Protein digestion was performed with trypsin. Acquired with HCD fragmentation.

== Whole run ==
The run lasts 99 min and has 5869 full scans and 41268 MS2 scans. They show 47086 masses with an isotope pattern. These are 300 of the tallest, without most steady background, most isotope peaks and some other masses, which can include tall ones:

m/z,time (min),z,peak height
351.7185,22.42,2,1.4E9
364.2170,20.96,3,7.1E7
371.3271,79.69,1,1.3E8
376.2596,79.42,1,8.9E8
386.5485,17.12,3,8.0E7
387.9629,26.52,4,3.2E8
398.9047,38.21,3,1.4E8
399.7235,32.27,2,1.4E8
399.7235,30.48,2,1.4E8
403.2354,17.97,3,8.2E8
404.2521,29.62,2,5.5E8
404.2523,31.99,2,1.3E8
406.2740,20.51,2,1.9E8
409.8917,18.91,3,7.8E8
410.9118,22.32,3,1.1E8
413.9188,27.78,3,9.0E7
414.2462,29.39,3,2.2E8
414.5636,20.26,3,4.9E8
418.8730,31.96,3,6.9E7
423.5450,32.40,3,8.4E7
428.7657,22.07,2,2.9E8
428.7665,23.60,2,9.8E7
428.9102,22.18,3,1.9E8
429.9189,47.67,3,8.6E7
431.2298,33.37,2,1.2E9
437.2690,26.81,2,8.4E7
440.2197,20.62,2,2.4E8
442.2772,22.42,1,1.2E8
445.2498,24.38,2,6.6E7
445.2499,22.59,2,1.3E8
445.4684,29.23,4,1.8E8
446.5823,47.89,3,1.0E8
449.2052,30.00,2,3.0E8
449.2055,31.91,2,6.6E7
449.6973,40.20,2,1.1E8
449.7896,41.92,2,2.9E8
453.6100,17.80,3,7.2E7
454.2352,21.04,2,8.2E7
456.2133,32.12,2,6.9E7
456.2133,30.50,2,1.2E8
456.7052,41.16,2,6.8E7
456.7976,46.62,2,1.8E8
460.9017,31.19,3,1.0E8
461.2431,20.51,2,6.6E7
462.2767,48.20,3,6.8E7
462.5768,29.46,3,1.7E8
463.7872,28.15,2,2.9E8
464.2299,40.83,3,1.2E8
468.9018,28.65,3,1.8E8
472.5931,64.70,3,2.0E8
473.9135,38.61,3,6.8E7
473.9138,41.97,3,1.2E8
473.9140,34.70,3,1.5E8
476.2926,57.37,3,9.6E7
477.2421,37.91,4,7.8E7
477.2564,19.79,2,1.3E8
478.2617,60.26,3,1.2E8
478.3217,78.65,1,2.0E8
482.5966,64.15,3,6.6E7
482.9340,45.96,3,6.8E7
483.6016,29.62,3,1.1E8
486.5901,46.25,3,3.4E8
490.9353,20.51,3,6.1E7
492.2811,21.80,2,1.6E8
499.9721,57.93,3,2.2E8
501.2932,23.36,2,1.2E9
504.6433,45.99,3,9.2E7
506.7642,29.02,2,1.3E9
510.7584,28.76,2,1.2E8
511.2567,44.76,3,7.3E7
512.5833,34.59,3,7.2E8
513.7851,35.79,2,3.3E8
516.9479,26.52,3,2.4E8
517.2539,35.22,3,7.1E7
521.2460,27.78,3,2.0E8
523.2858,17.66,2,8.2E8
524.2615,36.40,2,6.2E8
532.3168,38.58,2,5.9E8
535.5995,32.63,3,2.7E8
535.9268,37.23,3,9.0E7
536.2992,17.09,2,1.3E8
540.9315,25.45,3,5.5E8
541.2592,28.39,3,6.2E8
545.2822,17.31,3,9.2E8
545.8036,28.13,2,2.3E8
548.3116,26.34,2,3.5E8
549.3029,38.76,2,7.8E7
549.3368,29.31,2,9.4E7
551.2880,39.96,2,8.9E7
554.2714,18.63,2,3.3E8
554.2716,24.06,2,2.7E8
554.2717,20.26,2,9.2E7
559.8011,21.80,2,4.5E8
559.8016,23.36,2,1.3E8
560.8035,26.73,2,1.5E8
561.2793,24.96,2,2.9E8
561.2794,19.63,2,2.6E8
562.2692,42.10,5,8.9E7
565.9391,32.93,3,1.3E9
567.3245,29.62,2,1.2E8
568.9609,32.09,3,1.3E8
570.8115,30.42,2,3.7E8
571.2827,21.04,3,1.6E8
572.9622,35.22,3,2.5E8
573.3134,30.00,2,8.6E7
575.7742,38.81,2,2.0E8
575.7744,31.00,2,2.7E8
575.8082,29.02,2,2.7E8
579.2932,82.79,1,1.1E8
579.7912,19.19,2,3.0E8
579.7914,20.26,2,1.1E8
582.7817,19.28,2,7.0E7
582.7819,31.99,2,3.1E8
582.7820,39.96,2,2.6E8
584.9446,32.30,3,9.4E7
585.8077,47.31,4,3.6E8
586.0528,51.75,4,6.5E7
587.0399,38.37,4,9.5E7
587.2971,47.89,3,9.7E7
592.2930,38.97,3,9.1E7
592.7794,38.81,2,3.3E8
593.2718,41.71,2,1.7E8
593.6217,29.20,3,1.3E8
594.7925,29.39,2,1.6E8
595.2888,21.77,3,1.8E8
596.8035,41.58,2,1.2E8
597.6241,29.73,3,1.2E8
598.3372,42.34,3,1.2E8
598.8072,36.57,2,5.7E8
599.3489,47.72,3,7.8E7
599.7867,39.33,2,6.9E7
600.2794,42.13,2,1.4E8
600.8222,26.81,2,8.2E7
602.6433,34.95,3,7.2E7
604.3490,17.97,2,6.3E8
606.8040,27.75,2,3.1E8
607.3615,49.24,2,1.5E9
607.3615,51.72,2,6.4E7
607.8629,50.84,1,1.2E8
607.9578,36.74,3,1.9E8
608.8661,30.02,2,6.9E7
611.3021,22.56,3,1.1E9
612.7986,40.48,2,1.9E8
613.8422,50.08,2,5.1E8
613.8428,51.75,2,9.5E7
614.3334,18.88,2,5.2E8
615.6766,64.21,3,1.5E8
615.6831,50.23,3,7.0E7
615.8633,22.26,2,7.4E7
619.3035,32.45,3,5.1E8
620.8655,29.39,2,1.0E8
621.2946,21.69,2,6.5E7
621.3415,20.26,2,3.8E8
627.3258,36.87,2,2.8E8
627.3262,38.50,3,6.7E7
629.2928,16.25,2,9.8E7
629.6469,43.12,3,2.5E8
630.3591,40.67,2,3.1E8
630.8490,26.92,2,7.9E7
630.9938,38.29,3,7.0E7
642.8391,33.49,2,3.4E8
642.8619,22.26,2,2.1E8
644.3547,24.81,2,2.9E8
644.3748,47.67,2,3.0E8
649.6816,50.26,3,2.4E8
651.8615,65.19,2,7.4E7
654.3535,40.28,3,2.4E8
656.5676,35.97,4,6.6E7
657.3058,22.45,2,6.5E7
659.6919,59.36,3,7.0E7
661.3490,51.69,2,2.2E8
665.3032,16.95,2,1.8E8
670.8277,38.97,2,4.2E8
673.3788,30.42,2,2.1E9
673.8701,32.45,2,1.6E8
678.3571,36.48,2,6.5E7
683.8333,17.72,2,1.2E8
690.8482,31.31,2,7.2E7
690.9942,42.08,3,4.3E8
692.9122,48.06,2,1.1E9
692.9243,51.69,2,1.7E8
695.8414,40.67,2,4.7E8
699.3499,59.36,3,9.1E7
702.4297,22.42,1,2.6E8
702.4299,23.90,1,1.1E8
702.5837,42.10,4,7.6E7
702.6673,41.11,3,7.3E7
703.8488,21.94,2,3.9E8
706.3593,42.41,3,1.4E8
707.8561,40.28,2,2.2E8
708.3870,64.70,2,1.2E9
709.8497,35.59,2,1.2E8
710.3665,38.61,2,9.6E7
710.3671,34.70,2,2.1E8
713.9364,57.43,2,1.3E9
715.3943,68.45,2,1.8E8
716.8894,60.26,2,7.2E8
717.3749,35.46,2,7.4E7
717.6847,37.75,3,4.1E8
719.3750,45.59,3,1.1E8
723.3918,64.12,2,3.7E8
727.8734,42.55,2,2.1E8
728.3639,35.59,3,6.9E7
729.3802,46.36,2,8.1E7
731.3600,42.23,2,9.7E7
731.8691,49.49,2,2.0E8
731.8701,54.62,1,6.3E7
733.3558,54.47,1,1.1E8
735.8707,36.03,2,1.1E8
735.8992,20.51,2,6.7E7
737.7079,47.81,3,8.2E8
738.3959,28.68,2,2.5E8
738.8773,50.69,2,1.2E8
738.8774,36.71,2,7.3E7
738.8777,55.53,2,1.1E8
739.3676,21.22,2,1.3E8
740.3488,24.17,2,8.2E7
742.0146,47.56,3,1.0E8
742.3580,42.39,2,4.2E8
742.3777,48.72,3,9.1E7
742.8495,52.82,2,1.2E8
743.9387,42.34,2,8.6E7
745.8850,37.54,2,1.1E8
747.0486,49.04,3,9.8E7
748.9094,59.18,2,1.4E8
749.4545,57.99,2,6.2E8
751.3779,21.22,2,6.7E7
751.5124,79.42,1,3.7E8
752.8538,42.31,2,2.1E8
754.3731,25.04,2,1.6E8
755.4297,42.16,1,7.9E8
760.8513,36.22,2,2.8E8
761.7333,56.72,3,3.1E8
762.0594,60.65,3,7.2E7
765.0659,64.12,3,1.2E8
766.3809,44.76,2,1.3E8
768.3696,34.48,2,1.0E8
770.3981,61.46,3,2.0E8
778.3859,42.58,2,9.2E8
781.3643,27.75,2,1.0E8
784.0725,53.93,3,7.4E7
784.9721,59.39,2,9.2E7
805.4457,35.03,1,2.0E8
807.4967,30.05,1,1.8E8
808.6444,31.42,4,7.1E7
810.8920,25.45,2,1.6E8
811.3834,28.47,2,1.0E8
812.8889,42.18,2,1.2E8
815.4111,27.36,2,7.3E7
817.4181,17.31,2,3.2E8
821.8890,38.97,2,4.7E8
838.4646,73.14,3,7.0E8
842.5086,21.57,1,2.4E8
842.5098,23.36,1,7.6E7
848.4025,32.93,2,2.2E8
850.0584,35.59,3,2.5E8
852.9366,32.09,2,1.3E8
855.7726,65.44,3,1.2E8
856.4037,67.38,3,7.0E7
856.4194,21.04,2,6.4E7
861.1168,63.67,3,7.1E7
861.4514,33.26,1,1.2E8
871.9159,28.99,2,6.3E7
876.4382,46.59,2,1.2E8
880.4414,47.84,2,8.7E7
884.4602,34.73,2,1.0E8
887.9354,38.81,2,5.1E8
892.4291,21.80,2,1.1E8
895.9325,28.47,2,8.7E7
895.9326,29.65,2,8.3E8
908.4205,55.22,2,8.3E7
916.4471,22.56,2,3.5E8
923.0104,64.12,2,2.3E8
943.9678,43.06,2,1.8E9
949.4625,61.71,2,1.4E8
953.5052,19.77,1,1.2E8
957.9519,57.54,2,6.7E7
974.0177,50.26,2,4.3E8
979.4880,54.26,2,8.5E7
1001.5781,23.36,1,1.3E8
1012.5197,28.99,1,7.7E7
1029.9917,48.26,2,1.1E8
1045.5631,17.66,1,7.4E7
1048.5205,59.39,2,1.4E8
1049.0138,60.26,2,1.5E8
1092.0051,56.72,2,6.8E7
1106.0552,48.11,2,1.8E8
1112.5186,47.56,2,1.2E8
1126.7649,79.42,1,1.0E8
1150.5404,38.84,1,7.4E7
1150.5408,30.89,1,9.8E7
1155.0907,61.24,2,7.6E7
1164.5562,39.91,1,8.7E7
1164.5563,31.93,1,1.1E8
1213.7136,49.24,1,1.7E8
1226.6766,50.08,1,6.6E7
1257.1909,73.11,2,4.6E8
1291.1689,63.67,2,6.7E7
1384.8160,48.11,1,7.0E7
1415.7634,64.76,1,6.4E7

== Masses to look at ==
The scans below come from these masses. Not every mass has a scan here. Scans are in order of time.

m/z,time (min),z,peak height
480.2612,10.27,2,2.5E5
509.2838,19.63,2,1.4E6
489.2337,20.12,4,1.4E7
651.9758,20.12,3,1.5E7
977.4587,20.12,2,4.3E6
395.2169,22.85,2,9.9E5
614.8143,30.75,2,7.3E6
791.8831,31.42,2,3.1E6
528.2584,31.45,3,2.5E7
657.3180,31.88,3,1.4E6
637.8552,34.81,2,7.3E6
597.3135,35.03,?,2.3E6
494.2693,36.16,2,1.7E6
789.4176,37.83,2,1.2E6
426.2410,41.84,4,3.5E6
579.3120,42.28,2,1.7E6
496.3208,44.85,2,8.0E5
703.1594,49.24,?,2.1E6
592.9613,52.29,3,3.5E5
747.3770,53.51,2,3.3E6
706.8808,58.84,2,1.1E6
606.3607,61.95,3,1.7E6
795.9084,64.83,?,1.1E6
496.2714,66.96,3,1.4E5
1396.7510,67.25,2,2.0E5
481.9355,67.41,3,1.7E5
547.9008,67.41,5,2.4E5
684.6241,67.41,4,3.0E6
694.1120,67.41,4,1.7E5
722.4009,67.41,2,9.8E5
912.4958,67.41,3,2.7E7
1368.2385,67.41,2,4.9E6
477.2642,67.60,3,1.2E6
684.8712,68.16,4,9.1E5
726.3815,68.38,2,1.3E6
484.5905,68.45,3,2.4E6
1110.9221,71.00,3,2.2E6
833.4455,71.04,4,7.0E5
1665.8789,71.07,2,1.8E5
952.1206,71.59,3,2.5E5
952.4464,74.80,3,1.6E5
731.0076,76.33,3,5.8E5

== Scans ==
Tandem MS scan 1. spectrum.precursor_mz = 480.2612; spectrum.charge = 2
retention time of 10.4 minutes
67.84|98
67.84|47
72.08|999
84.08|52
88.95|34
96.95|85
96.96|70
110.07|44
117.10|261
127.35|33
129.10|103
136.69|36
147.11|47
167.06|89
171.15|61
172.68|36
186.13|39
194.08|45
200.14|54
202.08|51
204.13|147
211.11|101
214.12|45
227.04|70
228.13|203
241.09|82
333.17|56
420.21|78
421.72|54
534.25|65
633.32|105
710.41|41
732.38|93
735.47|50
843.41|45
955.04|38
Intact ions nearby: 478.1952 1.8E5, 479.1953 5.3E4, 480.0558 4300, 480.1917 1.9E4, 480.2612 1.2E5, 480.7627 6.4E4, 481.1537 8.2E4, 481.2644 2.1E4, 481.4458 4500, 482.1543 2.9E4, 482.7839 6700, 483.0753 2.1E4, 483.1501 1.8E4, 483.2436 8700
Assigned peaks:
147.11  y1 +K
204.13  y2 +G
333.17  y3 +E
420.21  y4 +S
534.25  y5 +N
633.32  y6 +V
732.38  y7 +V
228.13  b2 +VQ
129.10  y1-H2O
186.13  y2-H2O
843.41  y8-NH3
421.72  y8-H2O²⁺
211.11  b2-NH3
200.14  a2
202.08  int. NS
214.12  int. VN
72.08  V immonium
84.08  K-NH3 immonium
Peptide matches:
1. VQVVNSEGK, 0.99

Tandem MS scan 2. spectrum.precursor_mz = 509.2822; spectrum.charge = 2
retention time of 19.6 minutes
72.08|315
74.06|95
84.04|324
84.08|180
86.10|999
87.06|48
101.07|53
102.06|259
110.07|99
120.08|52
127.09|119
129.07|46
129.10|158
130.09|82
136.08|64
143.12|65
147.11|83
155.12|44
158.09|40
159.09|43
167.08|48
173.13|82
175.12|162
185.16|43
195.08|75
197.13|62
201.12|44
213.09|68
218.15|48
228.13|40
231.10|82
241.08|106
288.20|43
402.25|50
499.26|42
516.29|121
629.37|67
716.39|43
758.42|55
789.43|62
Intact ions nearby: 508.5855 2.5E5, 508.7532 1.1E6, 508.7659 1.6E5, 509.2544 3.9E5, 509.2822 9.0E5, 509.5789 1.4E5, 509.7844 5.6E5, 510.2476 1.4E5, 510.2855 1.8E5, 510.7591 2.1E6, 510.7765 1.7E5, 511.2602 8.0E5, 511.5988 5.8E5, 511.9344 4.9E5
Assigned peaks:
147.11  y1 +K
218.15  y2 +A
716.39  y7
201.12  b2 +LS
129.10  y1-H2O
130.09  y1-NH3
173.13  a2
72.08  V immonium
74.06  T immonium
84.08  K-NH3 immonium
86.10  L/I immonium
87.06  N immonium
Peptide matches:
1. LSTGVDNIAK, 0.90
Further peaks fit a co-eluting peptide: EEELNNLR, charge 2, m/z 508.75; its peaks: y1 175.12, y2 288.20, y3 402.25, y4 516.29, y5 629.37, y6 758.42

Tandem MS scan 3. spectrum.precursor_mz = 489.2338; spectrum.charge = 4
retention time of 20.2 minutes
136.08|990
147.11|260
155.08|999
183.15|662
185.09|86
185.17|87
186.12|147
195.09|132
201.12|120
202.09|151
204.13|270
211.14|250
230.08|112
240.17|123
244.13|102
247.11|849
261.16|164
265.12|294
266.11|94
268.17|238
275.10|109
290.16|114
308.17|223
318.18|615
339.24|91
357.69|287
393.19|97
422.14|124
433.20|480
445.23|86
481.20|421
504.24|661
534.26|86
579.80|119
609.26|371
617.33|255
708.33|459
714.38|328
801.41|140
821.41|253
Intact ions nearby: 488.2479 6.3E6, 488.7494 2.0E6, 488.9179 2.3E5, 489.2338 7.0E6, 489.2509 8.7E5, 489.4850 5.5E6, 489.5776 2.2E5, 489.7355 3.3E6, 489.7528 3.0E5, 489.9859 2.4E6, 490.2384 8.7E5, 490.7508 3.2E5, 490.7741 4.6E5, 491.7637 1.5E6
Assigned peaks:
147.11  y1 +K
204.13  y2 +G
261.16  y3 +G
318.18  y4 +G
433.20  y5 +N[+0.9840]
504.24  y6 +A
617.33  y7 +L
714.38  y8 +P
357.69  y8²⁺
579.80  y12²⁺
186.12  y2-H2O
244.13  y3-NH3
275.10  b2-H2O
422.14  b3-H2O
265.12  a2
155.08  int. GP
183.15  int. PL-CO
195.09  int. HG
211.14  int. PL
308.17  int. HGI
393.19  int. GPTH
445.23  int. HGIH
136.08  Y immonium
Peptide matches:
1. EYM[+15.9949]TGPTHGIHPLAN[+0.9840]GGGK, 0.98

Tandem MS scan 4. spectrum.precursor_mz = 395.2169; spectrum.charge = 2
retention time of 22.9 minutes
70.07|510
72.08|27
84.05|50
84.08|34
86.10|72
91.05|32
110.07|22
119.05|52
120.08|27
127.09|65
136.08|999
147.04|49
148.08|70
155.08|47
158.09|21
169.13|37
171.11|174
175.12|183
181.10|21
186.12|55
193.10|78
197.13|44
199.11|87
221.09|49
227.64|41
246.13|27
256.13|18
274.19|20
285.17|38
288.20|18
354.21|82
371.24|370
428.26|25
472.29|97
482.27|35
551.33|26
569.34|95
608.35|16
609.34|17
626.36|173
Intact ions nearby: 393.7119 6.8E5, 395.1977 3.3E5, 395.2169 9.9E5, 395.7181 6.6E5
Assigned peaks:
175.12  y1 +R
274.19  y2 +V
371.24  y3 +P
472.29  y4 +T
569.34  y5 +P
285.17  y5²⁺
626.36  y6 +G
221.09  b2 +YG
158.09  y1-NH3
354.21  y3-NH3
227.64  y4-H2O²⁺
551.33  y5-H2O
608.35  y6-H2O
609.34  y6-NH3
193.10  a2
127.09  int. GP-CO
155.08  int. GP
169.13  int. PV-CO
171.11  int. PT-CO
181.10  int. PT-H2O
197.13  int. PV
199.11  int. PT
256.13  int. GPT
70.07  P immonium
72.08  V immonium
136.08  Y immonium
Peptide matches:
1. YGPTPVR, 0.99

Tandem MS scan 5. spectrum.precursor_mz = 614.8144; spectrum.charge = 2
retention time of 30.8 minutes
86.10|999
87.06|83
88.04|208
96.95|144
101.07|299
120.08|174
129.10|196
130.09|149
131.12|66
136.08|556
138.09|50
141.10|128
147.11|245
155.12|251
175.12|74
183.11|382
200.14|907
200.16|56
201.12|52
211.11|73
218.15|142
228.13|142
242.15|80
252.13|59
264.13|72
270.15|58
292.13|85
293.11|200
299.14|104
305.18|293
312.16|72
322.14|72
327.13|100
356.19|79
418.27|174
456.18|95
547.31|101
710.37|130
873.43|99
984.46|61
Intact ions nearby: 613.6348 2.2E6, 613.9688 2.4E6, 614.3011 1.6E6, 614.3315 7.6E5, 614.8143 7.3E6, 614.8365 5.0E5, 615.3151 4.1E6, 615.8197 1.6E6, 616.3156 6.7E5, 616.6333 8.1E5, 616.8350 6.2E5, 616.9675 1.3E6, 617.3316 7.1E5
Assigned peaks:
147.11  y1 +K
218.15  y2 +A
305.18  y3 +S
418.27  y4 +I
547.31  y5 +E
710.37  y6 +Y
873.43  y7 +Y
228.13  b2 +NL
356.19  b3 +Q
129.10  y1-H2O
130.09  y1-NH3
201.12  y2-NH3
984.46  y8-NH3
211.11  b2-NH3
87.06  a1
200.14  a2
242.15  int. LQ
264.13  int. QY-CO
292.13  int. QY
293.11  int. YE
299.14  int. YY-CO
327.13  int. YY
456.18  int. YYE
86.10  L/I immonium
101.07  Q immonium
136.08  Y immonium
Peptide matches:
1. NLQYYEISAK, 0.99

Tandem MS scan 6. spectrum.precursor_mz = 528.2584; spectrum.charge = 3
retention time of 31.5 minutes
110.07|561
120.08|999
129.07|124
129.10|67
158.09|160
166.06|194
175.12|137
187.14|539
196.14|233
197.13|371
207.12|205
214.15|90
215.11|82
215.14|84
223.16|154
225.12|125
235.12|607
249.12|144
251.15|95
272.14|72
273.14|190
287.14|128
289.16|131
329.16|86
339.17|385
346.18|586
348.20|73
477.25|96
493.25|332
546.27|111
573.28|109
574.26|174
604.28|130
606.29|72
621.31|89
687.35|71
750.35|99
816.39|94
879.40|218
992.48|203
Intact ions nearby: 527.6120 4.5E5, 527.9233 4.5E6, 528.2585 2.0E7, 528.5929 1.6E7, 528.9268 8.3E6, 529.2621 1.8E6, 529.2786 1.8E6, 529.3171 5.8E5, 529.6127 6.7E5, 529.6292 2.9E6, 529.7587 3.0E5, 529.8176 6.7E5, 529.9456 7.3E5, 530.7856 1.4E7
Assigned peaks:
175.12  y1 +R
289.16  y3 +GG
346.18  y4 +G
493.25  y5 +F
621.31  y6 +Q
750.35  y7 +E
879.40  y8 +E
992.48  y9 +I
158.09  y1-NH3
215.11  y2-NH3
272.14  y3-NH3
329.16  y4-NH3
604.28  y6-NH3
225.12  b2-NH3
339.17  b3-H2O
573.28  b5-H2O
574.26  b5-NH3
287.14  b5-H2O²⁺
687.35  b6-NH3
816.39  b7-NH3
214.15  a2
207.12  int. PH-CO
223.16  int. HI-CO
235.12  int. PH
251.15  int. HI
348.20  int. PHI
477.25  int. PHIE
606.29  int. PHIEE
110.07  H immonium
120.08  F immonium
Peptide matches:
1. QLDPHIEEQFGGGR, 0.99

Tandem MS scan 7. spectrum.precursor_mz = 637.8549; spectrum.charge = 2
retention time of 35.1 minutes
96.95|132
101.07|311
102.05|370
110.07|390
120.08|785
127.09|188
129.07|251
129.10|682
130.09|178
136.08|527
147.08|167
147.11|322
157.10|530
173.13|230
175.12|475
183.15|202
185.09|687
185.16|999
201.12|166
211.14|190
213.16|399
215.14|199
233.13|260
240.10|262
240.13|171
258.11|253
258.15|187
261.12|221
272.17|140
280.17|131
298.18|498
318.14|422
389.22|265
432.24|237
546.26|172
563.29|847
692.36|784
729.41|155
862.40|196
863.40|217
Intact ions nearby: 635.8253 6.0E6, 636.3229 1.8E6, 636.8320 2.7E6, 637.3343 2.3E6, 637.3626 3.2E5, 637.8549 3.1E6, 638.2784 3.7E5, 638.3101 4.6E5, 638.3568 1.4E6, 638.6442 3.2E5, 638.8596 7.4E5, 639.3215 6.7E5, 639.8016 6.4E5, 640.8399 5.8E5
Assigned peaks:
147.11  y1 +K
432.24  y4 +GVE
692.36  y6 +PY
213.16  b2 +VL
129.10  y1-H2O
130.09  y1-NH3
258.15  y2-H2O
185.16  a2
318.14  int. PYG
101.07  Q immonium
102.05  E immonium
136.08  Y immonium
Peptide matches:
1. VLEQIPYGVEK, 0.90

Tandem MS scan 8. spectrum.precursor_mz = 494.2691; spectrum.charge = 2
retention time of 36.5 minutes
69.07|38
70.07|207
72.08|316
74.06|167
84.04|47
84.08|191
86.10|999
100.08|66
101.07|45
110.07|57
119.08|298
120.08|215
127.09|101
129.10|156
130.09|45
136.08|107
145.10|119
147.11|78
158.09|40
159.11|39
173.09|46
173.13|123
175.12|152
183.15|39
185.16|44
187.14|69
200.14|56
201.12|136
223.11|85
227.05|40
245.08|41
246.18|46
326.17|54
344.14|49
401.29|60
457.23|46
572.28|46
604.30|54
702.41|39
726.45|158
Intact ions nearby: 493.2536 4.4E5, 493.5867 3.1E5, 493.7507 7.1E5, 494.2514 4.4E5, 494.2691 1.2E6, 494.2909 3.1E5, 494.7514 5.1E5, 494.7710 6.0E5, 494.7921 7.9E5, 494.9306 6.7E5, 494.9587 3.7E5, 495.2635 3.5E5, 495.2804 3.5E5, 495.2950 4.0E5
Assigned peaks:
175.12  y1 +R
401.29  y3 +II
726.45  y6 +PLD
158.09  y1-NH3
74.06  a1
326.17  int. PLD
70.07  P immonium
86.10  L/I immonium
Peptide matches:
1. TC[+57.0215]PLDIIR, 0.90

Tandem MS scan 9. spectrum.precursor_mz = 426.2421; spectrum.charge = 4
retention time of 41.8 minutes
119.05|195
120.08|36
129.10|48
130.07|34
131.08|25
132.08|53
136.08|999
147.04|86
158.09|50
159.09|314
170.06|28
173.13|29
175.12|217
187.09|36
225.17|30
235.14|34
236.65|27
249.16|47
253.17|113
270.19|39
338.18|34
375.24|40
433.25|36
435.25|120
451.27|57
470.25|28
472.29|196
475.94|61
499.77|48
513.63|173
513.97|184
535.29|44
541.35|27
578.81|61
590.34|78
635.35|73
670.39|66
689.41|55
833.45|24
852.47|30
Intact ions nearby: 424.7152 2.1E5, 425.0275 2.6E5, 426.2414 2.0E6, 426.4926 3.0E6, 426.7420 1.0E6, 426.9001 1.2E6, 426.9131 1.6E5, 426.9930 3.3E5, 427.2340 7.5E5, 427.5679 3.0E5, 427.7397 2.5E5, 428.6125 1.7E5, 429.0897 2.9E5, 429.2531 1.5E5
Assigned peaks:
175.12  y1 +R
338.18  y2 +Y
451.27  y3 +L
435.25  y6²⁺ +YVR
499.77  y7²⁺ +E
535.29  y8²⁺ +A
578.81  y9²⁺ +S
635.35  y10²⁺ +L
475.94  y11³⁺ +R
513.63  y12³⁺ +L
433.25  b3 +YLR
833.45  b7
158.09  y1-NH3
590.34  y4-NH3
689.41  y5-NH3
852.47  y6-NH3
249.16  a2
270.19  int. LR
136.08  Y immonium
513.97  y12³⁺ 13C
Peptide matches:
1. YLRLSAEYVRLYR, 0.99

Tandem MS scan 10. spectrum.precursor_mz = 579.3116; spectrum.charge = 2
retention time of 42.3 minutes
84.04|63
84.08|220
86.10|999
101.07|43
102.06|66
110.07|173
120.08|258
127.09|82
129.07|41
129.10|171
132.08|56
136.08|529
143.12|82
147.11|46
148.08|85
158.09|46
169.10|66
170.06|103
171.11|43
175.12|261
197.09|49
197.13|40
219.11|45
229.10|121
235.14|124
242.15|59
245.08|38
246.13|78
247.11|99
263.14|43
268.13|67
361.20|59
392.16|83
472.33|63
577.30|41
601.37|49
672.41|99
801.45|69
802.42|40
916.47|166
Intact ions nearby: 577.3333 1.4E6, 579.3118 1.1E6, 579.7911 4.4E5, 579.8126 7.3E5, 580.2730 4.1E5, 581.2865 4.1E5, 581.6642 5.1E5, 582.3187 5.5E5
Assigned peaks:
175.12  y1 +R
472.33  y4 +ALI
601.37  y5 +E
672.41  y6 +A
801.45  y7 +E
916.47  y8 +D
129.07  b2 +AG
242.15  b3 +I
158.09  y1-NH3
101.07  a2
84.04  E-H2O immonium
86.10  L/I immonium
102.06  E immonium
Peptide matches:
1. AGIDEAEALIR, 0.99

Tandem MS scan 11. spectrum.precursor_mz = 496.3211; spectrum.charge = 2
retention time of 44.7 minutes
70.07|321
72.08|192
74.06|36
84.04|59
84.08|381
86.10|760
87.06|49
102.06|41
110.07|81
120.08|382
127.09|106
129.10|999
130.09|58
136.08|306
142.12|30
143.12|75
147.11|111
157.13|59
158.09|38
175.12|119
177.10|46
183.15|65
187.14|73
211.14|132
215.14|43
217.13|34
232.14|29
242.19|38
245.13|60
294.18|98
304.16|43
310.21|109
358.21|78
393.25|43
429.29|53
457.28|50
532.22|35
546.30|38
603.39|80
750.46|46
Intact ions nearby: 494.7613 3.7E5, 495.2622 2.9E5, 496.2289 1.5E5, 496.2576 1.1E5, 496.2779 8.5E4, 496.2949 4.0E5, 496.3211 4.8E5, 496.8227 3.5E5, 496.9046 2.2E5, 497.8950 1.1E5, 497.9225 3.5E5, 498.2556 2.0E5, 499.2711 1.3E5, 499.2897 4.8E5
Assigned peaks:
147.11  y1 +K
294.18  y2 +F
393.25  y3 +V
603.39  y5 +PL
750.46  y6 +F
242.19  b2 +IK
129.10  y1-H2O
130.09  y1-NH3
310.21  int. PLV
358.21  int. FPL
457.28  int. FPLV
70.07  P immonium
72.08  V immonium
84.08  K-NH3 immonium
86.10  L/I immonium
120.08  F immonium
Peptide matches:
1. IKFPLVFK, 0.40
2. TRTILFLK, 0.20

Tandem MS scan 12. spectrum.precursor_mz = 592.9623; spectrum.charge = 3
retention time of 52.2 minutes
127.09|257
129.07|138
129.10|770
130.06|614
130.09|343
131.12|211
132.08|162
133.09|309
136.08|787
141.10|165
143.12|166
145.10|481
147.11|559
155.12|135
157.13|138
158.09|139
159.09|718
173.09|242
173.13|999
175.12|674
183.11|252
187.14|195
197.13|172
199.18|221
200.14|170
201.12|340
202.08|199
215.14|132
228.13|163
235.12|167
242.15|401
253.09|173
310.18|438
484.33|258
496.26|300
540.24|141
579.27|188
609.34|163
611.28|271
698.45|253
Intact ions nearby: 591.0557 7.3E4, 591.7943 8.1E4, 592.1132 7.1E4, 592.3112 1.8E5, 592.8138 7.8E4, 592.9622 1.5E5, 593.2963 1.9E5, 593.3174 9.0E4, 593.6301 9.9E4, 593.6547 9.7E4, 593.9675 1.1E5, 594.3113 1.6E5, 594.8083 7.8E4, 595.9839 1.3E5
Assigned peaks:
147.11  y1 +K
310.18  y2 +Y
496.26  y3 +W
609.34  y4 +I
540.24  b5
611.28  b6 +A
129.10  y1-H2O
130.09  y1-NH3
136.08  Y immonium
159.09  W immonium
Peptide matches:
1. SSLHDAWASNVIWYK, 0.90

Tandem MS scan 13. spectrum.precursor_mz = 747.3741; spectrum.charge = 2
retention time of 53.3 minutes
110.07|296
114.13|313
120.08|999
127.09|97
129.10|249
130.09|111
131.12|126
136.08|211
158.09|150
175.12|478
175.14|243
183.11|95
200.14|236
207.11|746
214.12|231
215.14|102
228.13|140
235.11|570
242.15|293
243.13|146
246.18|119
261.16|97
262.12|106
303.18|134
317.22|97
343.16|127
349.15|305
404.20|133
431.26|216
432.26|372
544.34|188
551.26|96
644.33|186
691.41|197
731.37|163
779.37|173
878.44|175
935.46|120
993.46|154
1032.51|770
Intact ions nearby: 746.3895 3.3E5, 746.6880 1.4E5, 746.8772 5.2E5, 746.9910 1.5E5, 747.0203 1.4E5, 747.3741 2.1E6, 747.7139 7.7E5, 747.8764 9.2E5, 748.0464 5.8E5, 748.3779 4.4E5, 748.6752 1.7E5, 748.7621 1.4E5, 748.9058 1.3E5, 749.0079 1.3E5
Assigned peaks:
175.12  y1 +R
432.26  y4 +AVS
644.33  y6 +PD
935.46  y9 +SGF
1032.51  y10 +P
235.11  b2 +SF
349.15  b3 +N
158.09  y1-NH3
207.11  a2
200.14  int. NL-CO
228.13  int. NL
262.12  int. FN
120.08  F immonium
Peptide matches:
1. SFNLPSGFPDAVSR, 0.98

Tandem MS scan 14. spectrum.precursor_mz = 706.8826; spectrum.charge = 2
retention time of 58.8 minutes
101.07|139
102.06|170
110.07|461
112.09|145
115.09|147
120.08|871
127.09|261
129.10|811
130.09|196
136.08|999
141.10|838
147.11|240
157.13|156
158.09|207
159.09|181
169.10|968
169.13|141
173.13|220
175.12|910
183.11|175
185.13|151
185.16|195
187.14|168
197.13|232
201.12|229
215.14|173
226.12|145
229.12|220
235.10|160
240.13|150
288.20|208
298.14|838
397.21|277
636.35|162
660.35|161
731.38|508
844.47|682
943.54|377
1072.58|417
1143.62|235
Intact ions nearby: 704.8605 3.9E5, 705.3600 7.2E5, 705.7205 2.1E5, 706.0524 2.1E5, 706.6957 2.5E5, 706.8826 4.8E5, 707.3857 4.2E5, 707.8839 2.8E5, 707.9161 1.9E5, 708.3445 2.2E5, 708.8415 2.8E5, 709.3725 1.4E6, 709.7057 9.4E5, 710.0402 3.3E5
Assigned peaks:
175.12  y1 +R
288.20  y2 +L
660.35  y6
731.38  y7 +A
844.47  y8 +L
943.54  y9 +V
1072.58  y10 +E
1143.62  y11 +A
158.09  y1-NH3
298.14  int. PAE
397.21  int. PAEV
102.06  E immonium
112.09  R-NH3 immonium
120.08  F immonium
Peptide matches:
1. ATPAEVLAN[-17.0265]AFGLR, 0.70

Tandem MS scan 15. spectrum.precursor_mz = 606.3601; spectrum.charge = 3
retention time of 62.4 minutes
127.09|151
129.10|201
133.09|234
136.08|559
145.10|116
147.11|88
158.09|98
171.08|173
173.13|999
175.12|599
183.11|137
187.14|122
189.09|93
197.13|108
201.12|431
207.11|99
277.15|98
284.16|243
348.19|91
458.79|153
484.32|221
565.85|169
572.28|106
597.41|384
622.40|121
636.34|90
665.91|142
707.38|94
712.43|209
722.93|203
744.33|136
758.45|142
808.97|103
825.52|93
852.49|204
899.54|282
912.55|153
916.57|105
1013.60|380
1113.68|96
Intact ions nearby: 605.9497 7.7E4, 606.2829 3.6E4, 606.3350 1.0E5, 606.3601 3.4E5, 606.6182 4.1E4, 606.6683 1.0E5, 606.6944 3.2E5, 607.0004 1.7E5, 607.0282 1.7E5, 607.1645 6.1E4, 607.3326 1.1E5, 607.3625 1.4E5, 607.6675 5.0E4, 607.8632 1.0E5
Assigned peaks:
175.12  y1 +R
916.57  y7
458.79  y7²⁺
565.85  y9²⁺ +TL
622.40  y10²⁺ +L
665.91  y11²⁺ +S
722.93  y12²⁺ +N
758.45  y13²⁺ +A
808.97  y14²⁺ +T
852.49  y15²⁺ +S
201.12  b2 +IS
158.09  y1-NH3
899.54  y7-NH3
1113.68  y9-NH3
183.11  b2-H2O
284.16  b3-H2O
173.13  a2
171.08  int. ST-H2O
189.09  int. ST
197.13  int. PV
277.15  int. YL
136.08  Y immonium
Peptide matches:
1. ISTANSLTLPVLRYLR, 0.99

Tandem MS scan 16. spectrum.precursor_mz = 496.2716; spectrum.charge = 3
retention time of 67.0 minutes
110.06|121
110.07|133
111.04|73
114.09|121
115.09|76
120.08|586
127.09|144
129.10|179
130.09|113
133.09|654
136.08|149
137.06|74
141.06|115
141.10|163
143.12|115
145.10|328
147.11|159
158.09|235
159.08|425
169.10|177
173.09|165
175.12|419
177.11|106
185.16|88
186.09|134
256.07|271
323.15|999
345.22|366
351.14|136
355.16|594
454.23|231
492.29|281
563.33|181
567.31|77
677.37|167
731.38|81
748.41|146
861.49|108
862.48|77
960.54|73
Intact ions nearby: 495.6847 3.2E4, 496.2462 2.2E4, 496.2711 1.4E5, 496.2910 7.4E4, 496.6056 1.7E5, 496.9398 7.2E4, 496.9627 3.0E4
Assigned peaks:
175.12  y1 +R
345.22  y3 +GL
492.29  y4 +F
563.33  y5 +A
677.37  y6 +N
748.41  y7 +A
861.49  y8 +L
173.09  b2 +AT
158.09  y1-NH3
731.38  y7-NH3
145.10  a2
355.16  int. PAE[+57.0215]
454.23  int. PAE[+57.0215]V
567.31  int. PAE[+57.0215]VL
120.08  F immonium
Peptide matches:
1. ATPAE[+57.0215]VLANAFGLR, 0.60
2. [+57.0215]-ATPAEVLANAFGLR, 0.10

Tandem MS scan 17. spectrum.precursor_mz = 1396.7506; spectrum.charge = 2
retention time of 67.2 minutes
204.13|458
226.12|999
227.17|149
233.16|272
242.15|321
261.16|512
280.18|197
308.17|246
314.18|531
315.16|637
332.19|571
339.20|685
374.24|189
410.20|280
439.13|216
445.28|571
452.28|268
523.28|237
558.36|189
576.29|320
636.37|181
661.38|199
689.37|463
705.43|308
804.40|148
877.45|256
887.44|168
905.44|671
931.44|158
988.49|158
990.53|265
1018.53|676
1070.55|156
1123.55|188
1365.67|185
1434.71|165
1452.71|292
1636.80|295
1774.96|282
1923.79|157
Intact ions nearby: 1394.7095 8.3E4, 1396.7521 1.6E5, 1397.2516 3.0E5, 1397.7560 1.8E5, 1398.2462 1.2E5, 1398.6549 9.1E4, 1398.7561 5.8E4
Assigned peaks:
204.13  y2 +GK
332.19  y3 +Q
445.28  y4 +I
558.36  y5 +I
705.43  y6 +F
1774.96  y16
905.44  b8
1018.53  b9 +L
1365.67  b12 +PSY
1452.71  b13 +S
1636.80  b15 +PS
314.18  y3-H2O
315.16  y3-NH3
887.44  b8-H2O
1434.71  b13-H2O
877.45  a8
990.53  a9
226.12  int. PQ
227.17  int. LI
233.16  int. IF-CO
242.15  int. QL
261.16  int. IF
280.18  int. LH[+57.0215]-CO
308.17  int. LH[+57.0215]
339.20  int. PQL
374.24  int. LIF
452.28  int. PQLI
523.28  int. PSPQL
576.29  int. PNGLH[+57.0215]
636.37  int. PSPQLI
689.37  int. PNGLH[+57.0215]L
Peptide matches:
1. TIDPNGLH[+57.0215]LPSYSPSPQLIFIIQGK, 0.25
2. TID[+57.0215]PNGLHLPSYSPSPQLIFIIQGK, 0.05

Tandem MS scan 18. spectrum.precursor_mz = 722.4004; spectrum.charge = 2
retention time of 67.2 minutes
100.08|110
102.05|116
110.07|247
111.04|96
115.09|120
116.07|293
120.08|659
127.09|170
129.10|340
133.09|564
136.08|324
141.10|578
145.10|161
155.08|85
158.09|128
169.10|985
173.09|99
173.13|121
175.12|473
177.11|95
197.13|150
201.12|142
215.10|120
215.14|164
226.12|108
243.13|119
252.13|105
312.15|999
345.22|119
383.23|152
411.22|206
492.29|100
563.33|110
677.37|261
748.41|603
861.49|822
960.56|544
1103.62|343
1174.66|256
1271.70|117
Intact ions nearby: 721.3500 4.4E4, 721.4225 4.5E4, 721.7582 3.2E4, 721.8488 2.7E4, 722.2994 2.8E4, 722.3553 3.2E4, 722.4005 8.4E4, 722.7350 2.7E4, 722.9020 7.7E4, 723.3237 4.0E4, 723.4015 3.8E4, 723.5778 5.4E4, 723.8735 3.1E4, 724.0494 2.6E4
Assigned peaks:
175.12  y1 +R
345.22  y3 +GL
492.29  y4 +F
563.33  y5 +A
677.37  y6 +N
748.41  y7 +A
861.49  y8 +L
960.56  y9 +V
1103.62  y10 +E[+14.0157]
1174.66  y11 +A
1271.70  y12 +P
173.09  b2 +AT
158.09  y1-NH3
155.08  b2-H2O
252.13  b3-H2O
145.10  a2
141.10  int. PA-CO
169.10  int. PA
215.10  int. AE[+14.0157]
215.14  int. E[+14.0157]V-CO
243.13  int. E[+14.0157]V
312.15  int. PAE[+14.0157]
411.22  int. PAE[+14.0157]V
120.08  F immonium
Peptide matches:
1. ATPAE[+14.0157]VLANAFGLR, 0.90

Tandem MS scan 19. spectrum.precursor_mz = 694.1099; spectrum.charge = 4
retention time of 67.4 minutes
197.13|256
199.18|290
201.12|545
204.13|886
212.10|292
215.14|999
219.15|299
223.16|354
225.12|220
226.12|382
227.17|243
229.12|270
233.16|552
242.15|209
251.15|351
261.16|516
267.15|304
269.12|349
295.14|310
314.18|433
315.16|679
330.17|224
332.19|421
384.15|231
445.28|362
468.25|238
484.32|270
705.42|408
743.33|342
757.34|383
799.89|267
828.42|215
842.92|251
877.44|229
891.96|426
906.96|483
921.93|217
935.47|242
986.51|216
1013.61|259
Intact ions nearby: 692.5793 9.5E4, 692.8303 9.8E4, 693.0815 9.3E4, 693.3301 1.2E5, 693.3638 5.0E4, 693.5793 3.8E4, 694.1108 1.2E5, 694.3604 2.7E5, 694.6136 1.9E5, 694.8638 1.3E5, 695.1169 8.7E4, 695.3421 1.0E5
Assigned peaks: none made
Peptide matches: none found

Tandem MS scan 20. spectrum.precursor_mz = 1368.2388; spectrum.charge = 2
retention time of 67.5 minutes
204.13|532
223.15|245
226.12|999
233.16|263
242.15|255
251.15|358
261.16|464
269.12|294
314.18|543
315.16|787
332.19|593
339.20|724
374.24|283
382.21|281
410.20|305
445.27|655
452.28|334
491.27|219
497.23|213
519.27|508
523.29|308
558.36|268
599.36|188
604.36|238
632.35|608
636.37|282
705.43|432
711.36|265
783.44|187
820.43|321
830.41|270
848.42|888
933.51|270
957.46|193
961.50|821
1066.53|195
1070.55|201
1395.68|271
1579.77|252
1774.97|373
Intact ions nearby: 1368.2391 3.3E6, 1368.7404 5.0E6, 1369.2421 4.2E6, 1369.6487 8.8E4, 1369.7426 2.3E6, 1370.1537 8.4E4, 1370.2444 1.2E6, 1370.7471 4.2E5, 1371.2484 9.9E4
Assigned peaks:
204.13  y2 +GK
332.19  y3 +Q
445.27  y4 +I
558.36  y5 +I
705.43  y6 +F
1774.97  y16
711.36  b7
848.42  b8 +H
961.50  b9 +L
1395.68  b13
1579.77  b15 +PS
314.18  y3-H2O
315.16  y3-NH3
830.41  b8-H2O
820.43  a8
933.51  a9
223.15  int. LH-CO
226.12  int. PQ
233.16  int. IF-CO
242.15  int. QL
251.15  int. LH
261.16  int. IF
269.12  int. PNG
339.20  int. PQL
374.24  int. LIF
382.21  int. PNGL
452.28  int. PQLI
519.27  int. PNGLH
523.29  int. PSPQL
599.36  int. PQLIF
632.35  int. PNGLHL
636.37  int. PSPQLI
Peptide matches:
1. TIDPNGLHLPSYSPSPQLIFIIQGK, 0.90

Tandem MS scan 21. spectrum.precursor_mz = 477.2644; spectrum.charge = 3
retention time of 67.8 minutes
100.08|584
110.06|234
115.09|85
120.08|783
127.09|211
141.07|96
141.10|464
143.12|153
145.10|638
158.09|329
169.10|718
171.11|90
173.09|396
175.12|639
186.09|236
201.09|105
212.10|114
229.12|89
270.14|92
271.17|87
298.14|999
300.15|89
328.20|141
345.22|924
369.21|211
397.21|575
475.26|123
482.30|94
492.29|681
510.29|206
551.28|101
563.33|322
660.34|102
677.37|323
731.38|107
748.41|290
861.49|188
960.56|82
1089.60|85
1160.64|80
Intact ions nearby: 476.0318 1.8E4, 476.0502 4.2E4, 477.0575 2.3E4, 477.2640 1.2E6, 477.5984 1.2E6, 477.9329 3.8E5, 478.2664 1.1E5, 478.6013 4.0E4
Against scan 18, the neutral mass is about 14.01 Da lighter. The peaks in common include scan 18's y1, y3, y4, y5, y6, y7, y8 and y9. Shifted by that mass: that scan's y10 to 1089.60, y11 to 1160.64.
Assigned peaks:
175.12  y1 +R
345.22  y3 +GL
492.29  y4 +F
563.33  y5 +A
677.37  y6 +N
748.41  y7 +A
861.49  y8 +L
960.56  y9 +V
1089.60  y10 +E
1160.64  y11 +A
173.09  b2 +AT
270.14  b3 +P
158.09  y1-NH3
271.17  y2-NH3
328.20  y3-NH3
475.26  y4-NH3
660.34  y6-NH3
731.38  y7-NH3
551.28  b6-H2O
145.10  a2
141.10  int. PA-CO
143.12  int. GL-CO
169.10  int. PA
171.11  int. GL
186.09  int. AN
201.09  int. AE
229.12  int. EV
298.14  int. PAE
300.15  int. AEV
397.21  int. PAEV
510.29  int. PAEVL
120.08  F immonium
Peptide matches:
1. ATPAEVLANAFGLR, 0.99

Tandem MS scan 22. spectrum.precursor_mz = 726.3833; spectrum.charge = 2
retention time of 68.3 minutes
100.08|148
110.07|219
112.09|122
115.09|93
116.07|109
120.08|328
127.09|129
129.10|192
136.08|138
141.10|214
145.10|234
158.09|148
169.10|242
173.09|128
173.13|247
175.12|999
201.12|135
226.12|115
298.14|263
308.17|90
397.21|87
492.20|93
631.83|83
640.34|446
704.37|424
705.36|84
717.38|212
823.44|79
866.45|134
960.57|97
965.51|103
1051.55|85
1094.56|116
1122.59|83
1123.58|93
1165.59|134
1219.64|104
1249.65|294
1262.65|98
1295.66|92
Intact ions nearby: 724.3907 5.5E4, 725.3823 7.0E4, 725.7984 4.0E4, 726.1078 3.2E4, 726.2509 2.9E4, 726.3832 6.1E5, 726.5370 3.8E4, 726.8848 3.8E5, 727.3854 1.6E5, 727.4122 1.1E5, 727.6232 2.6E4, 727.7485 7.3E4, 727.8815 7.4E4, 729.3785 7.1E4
Assigned peaks:
175.12  y1 +R
640.34  y12²⁺
173.09  b2 +AT
492.20  b5 +PAE[+21.9819]
158.09  y1-NH3
1094.56  y10-NH3
1165.59  y11-NH3
1262.65  y12-NH3
631.83  y12-NH3²⁺
145.10  a2
717.38  p-H2O²⁺
141.10  int. PA-CO
169.10  int. PA
112.09  R-NH3 immonium
120.08  F immonium
Peptide matches:
1. ATPAEVLANAFGLR with a sodium ion in place of a proton (+21.982 Da) (unlocalised), 0.40

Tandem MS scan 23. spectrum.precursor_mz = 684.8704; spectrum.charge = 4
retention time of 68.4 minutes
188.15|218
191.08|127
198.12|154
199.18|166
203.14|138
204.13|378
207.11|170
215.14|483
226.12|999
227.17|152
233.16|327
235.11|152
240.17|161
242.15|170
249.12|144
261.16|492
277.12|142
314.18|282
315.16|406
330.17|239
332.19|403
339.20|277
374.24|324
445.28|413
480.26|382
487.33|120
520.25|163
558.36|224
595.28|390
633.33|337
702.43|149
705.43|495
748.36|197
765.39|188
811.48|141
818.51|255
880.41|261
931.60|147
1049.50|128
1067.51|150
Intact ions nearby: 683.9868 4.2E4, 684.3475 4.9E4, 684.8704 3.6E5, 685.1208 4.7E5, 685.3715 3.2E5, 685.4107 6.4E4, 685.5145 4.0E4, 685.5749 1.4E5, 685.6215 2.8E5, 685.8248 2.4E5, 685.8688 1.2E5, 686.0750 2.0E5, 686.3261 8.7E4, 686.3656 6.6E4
Against scan 20, the neutral mass is about 0.99 Da heavier. Shared peaks include that scan's y2, y3, y4, y5 and y6.
Assigned peaks:
204.13  y2 +GK
332.19  y3 +Q
445.28  y4 +I
558.36  y5 +I
705.43  y6 +F
818.51  y7 +I
931.60  y8 +L
215.14  b2 +TI
330.17  b3 +D
314.18  y3-H2O
315.16  y3-NH3
339.20  int. PQL
374.24  int. LIF
487.33  int. LIFI
520.25  int. PN[+0.9840]GLH
633.33  int. PN[+0.9840]GLHL
Peptide matches:
1. TIDPN[+0.9840]GLHLPSYSPSPQLIFIIQGK, 0.65
2. TIDPNGLHLPSYSPSPQ[+0.9840]LIFIIQGK, 0.05

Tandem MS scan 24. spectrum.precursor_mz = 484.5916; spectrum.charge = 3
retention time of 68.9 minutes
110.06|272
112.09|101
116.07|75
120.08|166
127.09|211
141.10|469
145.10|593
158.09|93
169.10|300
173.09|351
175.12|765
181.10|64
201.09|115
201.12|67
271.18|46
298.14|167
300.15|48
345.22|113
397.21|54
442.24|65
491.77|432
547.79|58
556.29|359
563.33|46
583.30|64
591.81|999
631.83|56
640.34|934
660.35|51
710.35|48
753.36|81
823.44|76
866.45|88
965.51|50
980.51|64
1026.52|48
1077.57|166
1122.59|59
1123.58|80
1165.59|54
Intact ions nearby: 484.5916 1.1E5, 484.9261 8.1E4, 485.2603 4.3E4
Assigned peaks: none made
Peptide matches: unknown

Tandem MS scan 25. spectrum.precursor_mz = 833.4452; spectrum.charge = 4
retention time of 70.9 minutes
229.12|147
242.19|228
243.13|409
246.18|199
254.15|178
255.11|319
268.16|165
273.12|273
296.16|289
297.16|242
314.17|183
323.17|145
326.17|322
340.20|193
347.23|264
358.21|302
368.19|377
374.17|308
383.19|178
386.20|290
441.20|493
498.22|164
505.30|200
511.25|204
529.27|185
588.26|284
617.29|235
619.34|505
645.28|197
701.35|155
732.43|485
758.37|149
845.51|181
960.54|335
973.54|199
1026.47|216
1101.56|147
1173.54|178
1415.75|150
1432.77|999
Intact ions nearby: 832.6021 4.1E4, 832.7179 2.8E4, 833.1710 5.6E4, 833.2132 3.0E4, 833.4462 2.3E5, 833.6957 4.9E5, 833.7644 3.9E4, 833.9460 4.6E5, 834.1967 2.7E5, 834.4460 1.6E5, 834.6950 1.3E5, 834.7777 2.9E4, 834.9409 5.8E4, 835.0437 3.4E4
Assigned peaks:
246.18  y2 +VK
347.23  y3 +T
505.30  y5 +SA
619.34  y6 +N
732.43  y7 +I
845.51  y8 +I
960.54  y9 +D
1432.77  y13
973.54  y19²⁺
243.13  b2 +EL
314.17  b3 +A
529.27  b5 +SQ
1026.47  b10
1173.54  b11 +F
1415.75  y13-NH3
296.16  b3-H2O
383.19  b4-H2O
511.25  b5-H2O
229.12  int. DI
242.19  int. LK
255.11  int. NSA-H2O
273.12  int. NSA
326.17  int. PDI
374.17  int. PEF
386.20  int. INSA
441.20  int. PDID
498.22  int. PDIDG
588.26  int. PEFVD
701.35  int. PEFVDI
Peptide matches:
1. ELASQPDIDGFLVGGASLKPEFVDIINSATVK, 0.90

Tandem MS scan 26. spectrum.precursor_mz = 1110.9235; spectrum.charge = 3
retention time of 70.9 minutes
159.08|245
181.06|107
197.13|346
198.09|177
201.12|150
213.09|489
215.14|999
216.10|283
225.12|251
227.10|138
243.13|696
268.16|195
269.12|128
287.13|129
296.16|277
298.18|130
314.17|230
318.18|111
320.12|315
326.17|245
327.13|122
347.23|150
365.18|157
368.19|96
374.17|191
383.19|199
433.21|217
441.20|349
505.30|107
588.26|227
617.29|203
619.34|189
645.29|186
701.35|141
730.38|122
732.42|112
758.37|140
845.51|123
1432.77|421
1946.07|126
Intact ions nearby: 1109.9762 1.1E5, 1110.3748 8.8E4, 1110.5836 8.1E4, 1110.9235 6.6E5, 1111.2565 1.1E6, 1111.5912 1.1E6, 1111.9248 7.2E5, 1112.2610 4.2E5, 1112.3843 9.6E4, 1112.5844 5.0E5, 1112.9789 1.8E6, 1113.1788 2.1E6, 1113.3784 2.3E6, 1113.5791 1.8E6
The same neutral mass as scan 25, in a different charge state and at about the same time. Recurring here: scan 25's b2, b3, y3, y5, y6, y7, y8 and y13.
Assigned peaks:
347.23  y3 +TVK
505.30  y5 +SA
619.34  y6 +N
732.42  y7 +I
845.51  y8 +I
1432.77  y13
1946.07  y19
243.13  b2 +EL
314.17  b3 +A
201.12  y4-NH3²⁺
225.12  b2-H2O
296.16  b3-H2O
383.19  b4-H2O
215.14  a2
159.08  int. AS
198.09  int. SQ-H2O
213.09  int. PD
216.10  int. SQ
227.10  int. PE
269.12  int. ASQ-H2O
287.13  int. ASQ
318.18  int. GFL
320.12  int. DGF
326.17  int. PDI
374.17  int. PEF
433.21  int. IDGF
441.20  int. PDID
588.26  int. PEFVD
645.29  int. PDIDGF
701.35  int. PEFVDI
Peptide matches:
1. ELASQPDIDGFLVGGASLKPEFVDIINSATVK, 0.90

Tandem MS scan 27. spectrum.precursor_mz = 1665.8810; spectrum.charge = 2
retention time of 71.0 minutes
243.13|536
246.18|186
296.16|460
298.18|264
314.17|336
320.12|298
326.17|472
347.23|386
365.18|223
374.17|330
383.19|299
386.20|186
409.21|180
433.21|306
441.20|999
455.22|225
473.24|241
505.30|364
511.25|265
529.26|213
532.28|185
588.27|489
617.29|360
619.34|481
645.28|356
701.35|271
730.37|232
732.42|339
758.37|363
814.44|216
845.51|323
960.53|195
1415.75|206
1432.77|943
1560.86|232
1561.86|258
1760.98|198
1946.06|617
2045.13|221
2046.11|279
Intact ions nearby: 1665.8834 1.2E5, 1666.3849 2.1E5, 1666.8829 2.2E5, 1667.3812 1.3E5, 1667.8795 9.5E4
The same neutral mass as scan 26, at another charge and at about the same time. The peaks in common include scan 26's b3, y3, y5, y6, y7, y8, y13 and y19.
Assigned peaks:
246.18  y2 +VK
347.23  y3 +T
505.30  y5 +SA
619.34  y6 +N
732.42  y7 +I
845.51  y8 +I
960.53  y9 +D
1432.77  y13
1560.86  y14 +K
1760.98  y16 +SL
1946.06  y19 +GGA
2045.13  y20 +V
243.13  b2 +EL
314.17  b3 +A
529.26  b5 +SQ
1415.75  y13-NH3
296.16  b3-H2O
383.19  b4-H2O
511.25  b5-H2O
320.12  int. DGF
326.17  int. PDI
374.17  int. PEF
386.20  int. INSA
433.21  int. IDGF
441.20  int. PDID
473.24  int. PEFV
588.27  int. PEFVD
645.28  int. PDIDGF
701.35  int. PEFVDI
1561.86  y14 13C
Peptide matches:
1. ELASQPDIDGFLVGGASLKPEFVDIINSATVK, 0.90

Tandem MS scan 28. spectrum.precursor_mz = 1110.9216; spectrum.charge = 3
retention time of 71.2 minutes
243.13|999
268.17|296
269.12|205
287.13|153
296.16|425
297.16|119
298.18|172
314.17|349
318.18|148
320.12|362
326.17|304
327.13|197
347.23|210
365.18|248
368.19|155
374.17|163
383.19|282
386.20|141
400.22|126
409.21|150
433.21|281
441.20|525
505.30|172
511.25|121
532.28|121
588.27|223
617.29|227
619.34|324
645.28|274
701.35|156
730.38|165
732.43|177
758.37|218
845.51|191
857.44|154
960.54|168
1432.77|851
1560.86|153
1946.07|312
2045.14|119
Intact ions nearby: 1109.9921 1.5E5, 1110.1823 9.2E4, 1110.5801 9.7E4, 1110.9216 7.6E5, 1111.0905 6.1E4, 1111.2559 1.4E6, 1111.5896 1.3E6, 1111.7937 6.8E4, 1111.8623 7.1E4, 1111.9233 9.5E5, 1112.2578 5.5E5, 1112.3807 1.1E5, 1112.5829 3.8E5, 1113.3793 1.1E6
The same neutral mass as scan 27, in a different charge state and at about the same time. The peaks in common include scan 27's y6, y7, y8, y9, y13, y14, y19 and y20.
Assigned peaks:
347.23  y3 +TVK
505.30  y5 +SA
619.34  y6 +N
732.43  y7 +I
845.51  y8 +I
960.54  y9 +D
1432.77  y13
1560.86  y14 +K
1946.07  y19
2045.14  y20 +V
243.13  b2 +EL
314.17  b3 +A
296.16  b3-H2O
383.19  b4-H2O
511.25  b5-H2O
269.12  int. ASQ-H2O
287.13  int. ASQ
318.18  int. GFL
320.12  int. DGF
326.17  int. PDI
374.17  int. PEF
386.20  int. INSA
400.22  int. LASQ
433.21  int. IDGF
441.20  int. PDID
588.27  int. PEFVD
645.28  int. PDIDGF
701.35  int. PEFVDI
Peptide matches:
1. ELASQPDIDGFLVGGASLKPEFVDIINSATVK, 0.90

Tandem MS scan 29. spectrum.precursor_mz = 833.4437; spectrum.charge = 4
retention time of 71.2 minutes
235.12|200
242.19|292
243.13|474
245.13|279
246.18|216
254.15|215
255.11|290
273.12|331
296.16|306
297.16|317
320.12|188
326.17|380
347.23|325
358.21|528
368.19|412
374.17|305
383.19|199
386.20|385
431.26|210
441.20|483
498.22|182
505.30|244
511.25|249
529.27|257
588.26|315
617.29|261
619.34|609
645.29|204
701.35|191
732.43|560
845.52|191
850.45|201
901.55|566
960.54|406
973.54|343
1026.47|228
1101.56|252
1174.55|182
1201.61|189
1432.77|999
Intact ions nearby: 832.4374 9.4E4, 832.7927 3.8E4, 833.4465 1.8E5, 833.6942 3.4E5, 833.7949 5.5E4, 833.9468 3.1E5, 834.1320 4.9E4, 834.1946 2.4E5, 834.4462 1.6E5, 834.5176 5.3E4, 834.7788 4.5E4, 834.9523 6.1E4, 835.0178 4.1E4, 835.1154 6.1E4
Same neutral mass as scan 27, at another charge and at about the same time. Recurring here: scan 27's y2, y3, y5, y6, y7, y8, y9 and y13.
Assigned peaks:
246.18  y2 +VK
347.23  y3 +T
505.30  y5 +SA
619.34  y6 +N
732.43  y7 +I
845.52  y8 +I
960.54  y9 +D
1432.77  y13
973.54  y19²⁺
243.13  b2 +EL
529.27  b5 +ASQ
1026.47  b10
296.16  b3-H2O
383.19  b4-H2O
511.25  b5-H2O
242.19  int. LK
255.11  int. NSA-H2O
273.12  int. NSA
320.12  int. DGF
326.17  int. PDI
374.17  int. PEF
386.20  int. INSA
441.20  int. PDID
498.22  int. PDIDG
588.26  int. PEFVD
645.29  int. PDIDGF
701.35  int. PEFVDI
Peptide matches:
1. ELASQPDIDGFLVGGASLKPEFVDIINSATVK, 0.90

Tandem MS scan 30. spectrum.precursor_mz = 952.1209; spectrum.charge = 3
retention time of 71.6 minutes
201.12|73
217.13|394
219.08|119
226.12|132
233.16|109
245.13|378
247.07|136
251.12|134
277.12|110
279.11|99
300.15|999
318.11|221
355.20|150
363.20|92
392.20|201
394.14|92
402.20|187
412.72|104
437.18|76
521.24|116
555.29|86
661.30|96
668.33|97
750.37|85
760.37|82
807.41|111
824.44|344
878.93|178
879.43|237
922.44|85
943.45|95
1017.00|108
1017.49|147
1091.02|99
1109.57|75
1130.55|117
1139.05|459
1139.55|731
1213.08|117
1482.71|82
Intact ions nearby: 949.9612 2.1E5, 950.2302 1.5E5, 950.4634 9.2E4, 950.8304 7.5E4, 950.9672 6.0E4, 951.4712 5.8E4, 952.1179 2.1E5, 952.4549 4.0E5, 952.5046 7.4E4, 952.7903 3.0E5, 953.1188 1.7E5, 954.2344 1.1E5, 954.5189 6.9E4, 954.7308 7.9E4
Assigned peaks:
363.20  y3 +STR
824.44  y7
412.72  y7²⁺
1109.57  y10 +GID
555.29  y10²⁺
750.37  y13²⁺ +FEN
878.93  y16²⁺ +GTV
943.45  y17²⁺ +E
1017.00  y18²⁺ +F
1139.05  y20²⁺ +PF
300.15  b3 +IAD
807.41  y7-NH3
922.44  y8-NH3
1130.55  y20-NH3²⁺
201.12  int. TV
217.13  int. FP-CO
219.08  int. DM-CO
245.13  int. FP
247.07  int. DM
251.12  int. MF-CO
277.12  int. FE
279.11  int. MF
318.11  int. ADM
392.20  int. FPF
394.14  int. DMF
521.24  int. PFFE
879.43  y16²⁺ 13C
1139.55  y20²⁺ 13C
Peptide matches:
1. IADMFPFFEGTVFENGIDAAYRSTR, 0.90

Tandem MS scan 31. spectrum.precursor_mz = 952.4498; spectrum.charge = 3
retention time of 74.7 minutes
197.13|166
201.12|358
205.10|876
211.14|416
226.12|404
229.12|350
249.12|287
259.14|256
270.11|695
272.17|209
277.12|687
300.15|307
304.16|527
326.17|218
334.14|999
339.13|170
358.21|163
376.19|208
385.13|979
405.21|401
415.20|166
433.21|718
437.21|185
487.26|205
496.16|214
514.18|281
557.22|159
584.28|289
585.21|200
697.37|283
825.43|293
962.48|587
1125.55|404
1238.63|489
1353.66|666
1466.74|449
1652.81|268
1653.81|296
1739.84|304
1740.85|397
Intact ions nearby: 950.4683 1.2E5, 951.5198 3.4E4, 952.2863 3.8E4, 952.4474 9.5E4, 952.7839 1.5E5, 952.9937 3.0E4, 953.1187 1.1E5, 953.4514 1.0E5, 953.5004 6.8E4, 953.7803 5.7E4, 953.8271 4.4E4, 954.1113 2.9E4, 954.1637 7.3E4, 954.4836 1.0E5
Assigned peaks:
437.21  y3 +FDR
584.28  y4 +F
697.37  y5 +L
825.43  y6 +Q
962.48  y7 +H
1125.55  y8 +Y
1238.63  y9 +L
1353.66  y10 +D
1466.74  y11 +I
1652.81  y12 +W
1739.84  y13 +S
304.16  b3 +VGF
433.21  b4 +E
415.20  b4-H2O
405.21  a4
270.11  int. PGD
326.17  int. EVP
334.14  int. GFE
376.19  int. FEV
385.13  int. PGDD
514.18  int. PGDDE
1653.81  y12 13C
1740.85  y13 13C
Peptide matches:
1. VGFEVPGDDEASWIDLYHQLFFDR, 0.99

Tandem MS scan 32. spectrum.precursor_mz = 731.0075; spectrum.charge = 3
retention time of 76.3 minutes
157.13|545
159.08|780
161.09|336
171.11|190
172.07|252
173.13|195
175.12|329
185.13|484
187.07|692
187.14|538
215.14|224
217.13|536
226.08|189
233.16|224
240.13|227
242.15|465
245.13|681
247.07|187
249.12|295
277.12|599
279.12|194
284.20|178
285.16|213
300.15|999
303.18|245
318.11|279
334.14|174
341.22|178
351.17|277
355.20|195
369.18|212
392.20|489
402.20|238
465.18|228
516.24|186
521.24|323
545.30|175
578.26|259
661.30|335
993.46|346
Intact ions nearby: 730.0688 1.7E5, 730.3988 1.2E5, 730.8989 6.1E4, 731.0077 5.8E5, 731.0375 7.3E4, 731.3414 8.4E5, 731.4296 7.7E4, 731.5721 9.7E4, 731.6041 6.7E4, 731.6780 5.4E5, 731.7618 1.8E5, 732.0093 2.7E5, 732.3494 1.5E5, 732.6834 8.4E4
Assigned peaks:
161.09  y2 +AA
185.13  b2 +IA
300.15  b3 +D
578.26  b5 +MF
157.13  a2
Peptide matches:
1. IADMFPFFEGTVFENGIDAA, 0.55

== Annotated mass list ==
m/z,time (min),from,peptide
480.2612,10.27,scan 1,VQVVNSEGK
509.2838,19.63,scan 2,LSTGVDNIAK
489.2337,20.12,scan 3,EYM[+15.9949]TGPTHGIHPLAN[+0.9840]GGGK
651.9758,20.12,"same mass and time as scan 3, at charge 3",EYM[+15.9949]TGPTHGIHPLAN[+0.9840]GGGK
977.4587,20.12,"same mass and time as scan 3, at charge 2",EYM[+15.9949]TGPTHGIHPLAN[+0.9840]GGGK
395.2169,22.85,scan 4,YGPTPVR
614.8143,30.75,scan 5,NLQYYEISAK
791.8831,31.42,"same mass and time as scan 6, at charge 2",QLDPHIEEQFGGGR
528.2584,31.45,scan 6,QLDPHIEEQFGGGR
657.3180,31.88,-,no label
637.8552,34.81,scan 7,VLEQIPYGVEK
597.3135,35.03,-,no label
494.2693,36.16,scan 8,TC[+57.0215]PLDIIR
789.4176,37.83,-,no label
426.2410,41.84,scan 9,YLRLSAEYVRLYR
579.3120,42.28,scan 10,AGIDEAEALIR
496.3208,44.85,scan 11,IKFPLVFK (only a guess)
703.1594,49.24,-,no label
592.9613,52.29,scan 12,SSLHDAWASNVIWYK
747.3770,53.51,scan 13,SFNLPSGFPDAVSR
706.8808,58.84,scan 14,ATPAEVLAN[-17.0265]AFGLR (uncertain)
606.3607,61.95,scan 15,ISTANSLTLPVLRYLR
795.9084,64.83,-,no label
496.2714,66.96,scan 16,ATPAE[+57.0215]VLANAFGLR (uncertain)
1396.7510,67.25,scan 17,TIDPNGLH[+57.0215]LPSYSPSPQLIFIIQGK (only a guess)
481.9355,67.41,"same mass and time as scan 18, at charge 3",ATPAE[+14.0157]VLANAFGLR
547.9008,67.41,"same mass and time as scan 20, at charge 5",TIDPNGLHLPSYSPSPQLIFIIQGK
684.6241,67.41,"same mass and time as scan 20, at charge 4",TIDPNGLHLPSYSPSPQLIFIIQGK
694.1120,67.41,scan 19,no label
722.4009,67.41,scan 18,ATPAE[+14.0157]VLANAFGLR
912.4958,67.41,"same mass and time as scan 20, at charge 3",TIDPNGLHLPSYSPSPQLIFIIQGK
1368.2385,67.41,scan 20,TIDPNGLHLPSYSPSPQLIFIIQGK
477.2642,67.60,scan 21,ATPAEVLANAFGLR
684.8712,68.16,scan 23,TIDPN[+0.9840]GLHLPSYSPSPQLIFIIQGK (uncertain)
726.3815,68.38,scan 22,"ATPAEVLANAFGLR plus a sodium ion in place of a proton (+21.982 Da), site not determined (only a guess)"
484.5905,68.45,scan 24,no label
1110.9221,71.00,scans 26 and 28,ELASQPDIDGFLVGGASLKPEFVDIINSATVK
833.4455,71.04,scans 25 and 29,ELASQPDIDGFLVGGASLKPEFVDIINSATVK
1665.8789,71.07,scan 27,ELASQPDIDGFLVGGASLKPEFVDIINSATVK
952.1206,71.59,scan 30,IADMFPFFEGTVFENGIDAAYRSTR
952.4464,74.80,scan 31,VGFEVPGDDEASWIDLYHQLFFDR
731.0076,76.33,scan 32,IADMFPFFEGTVFENGIDAA (uncertain)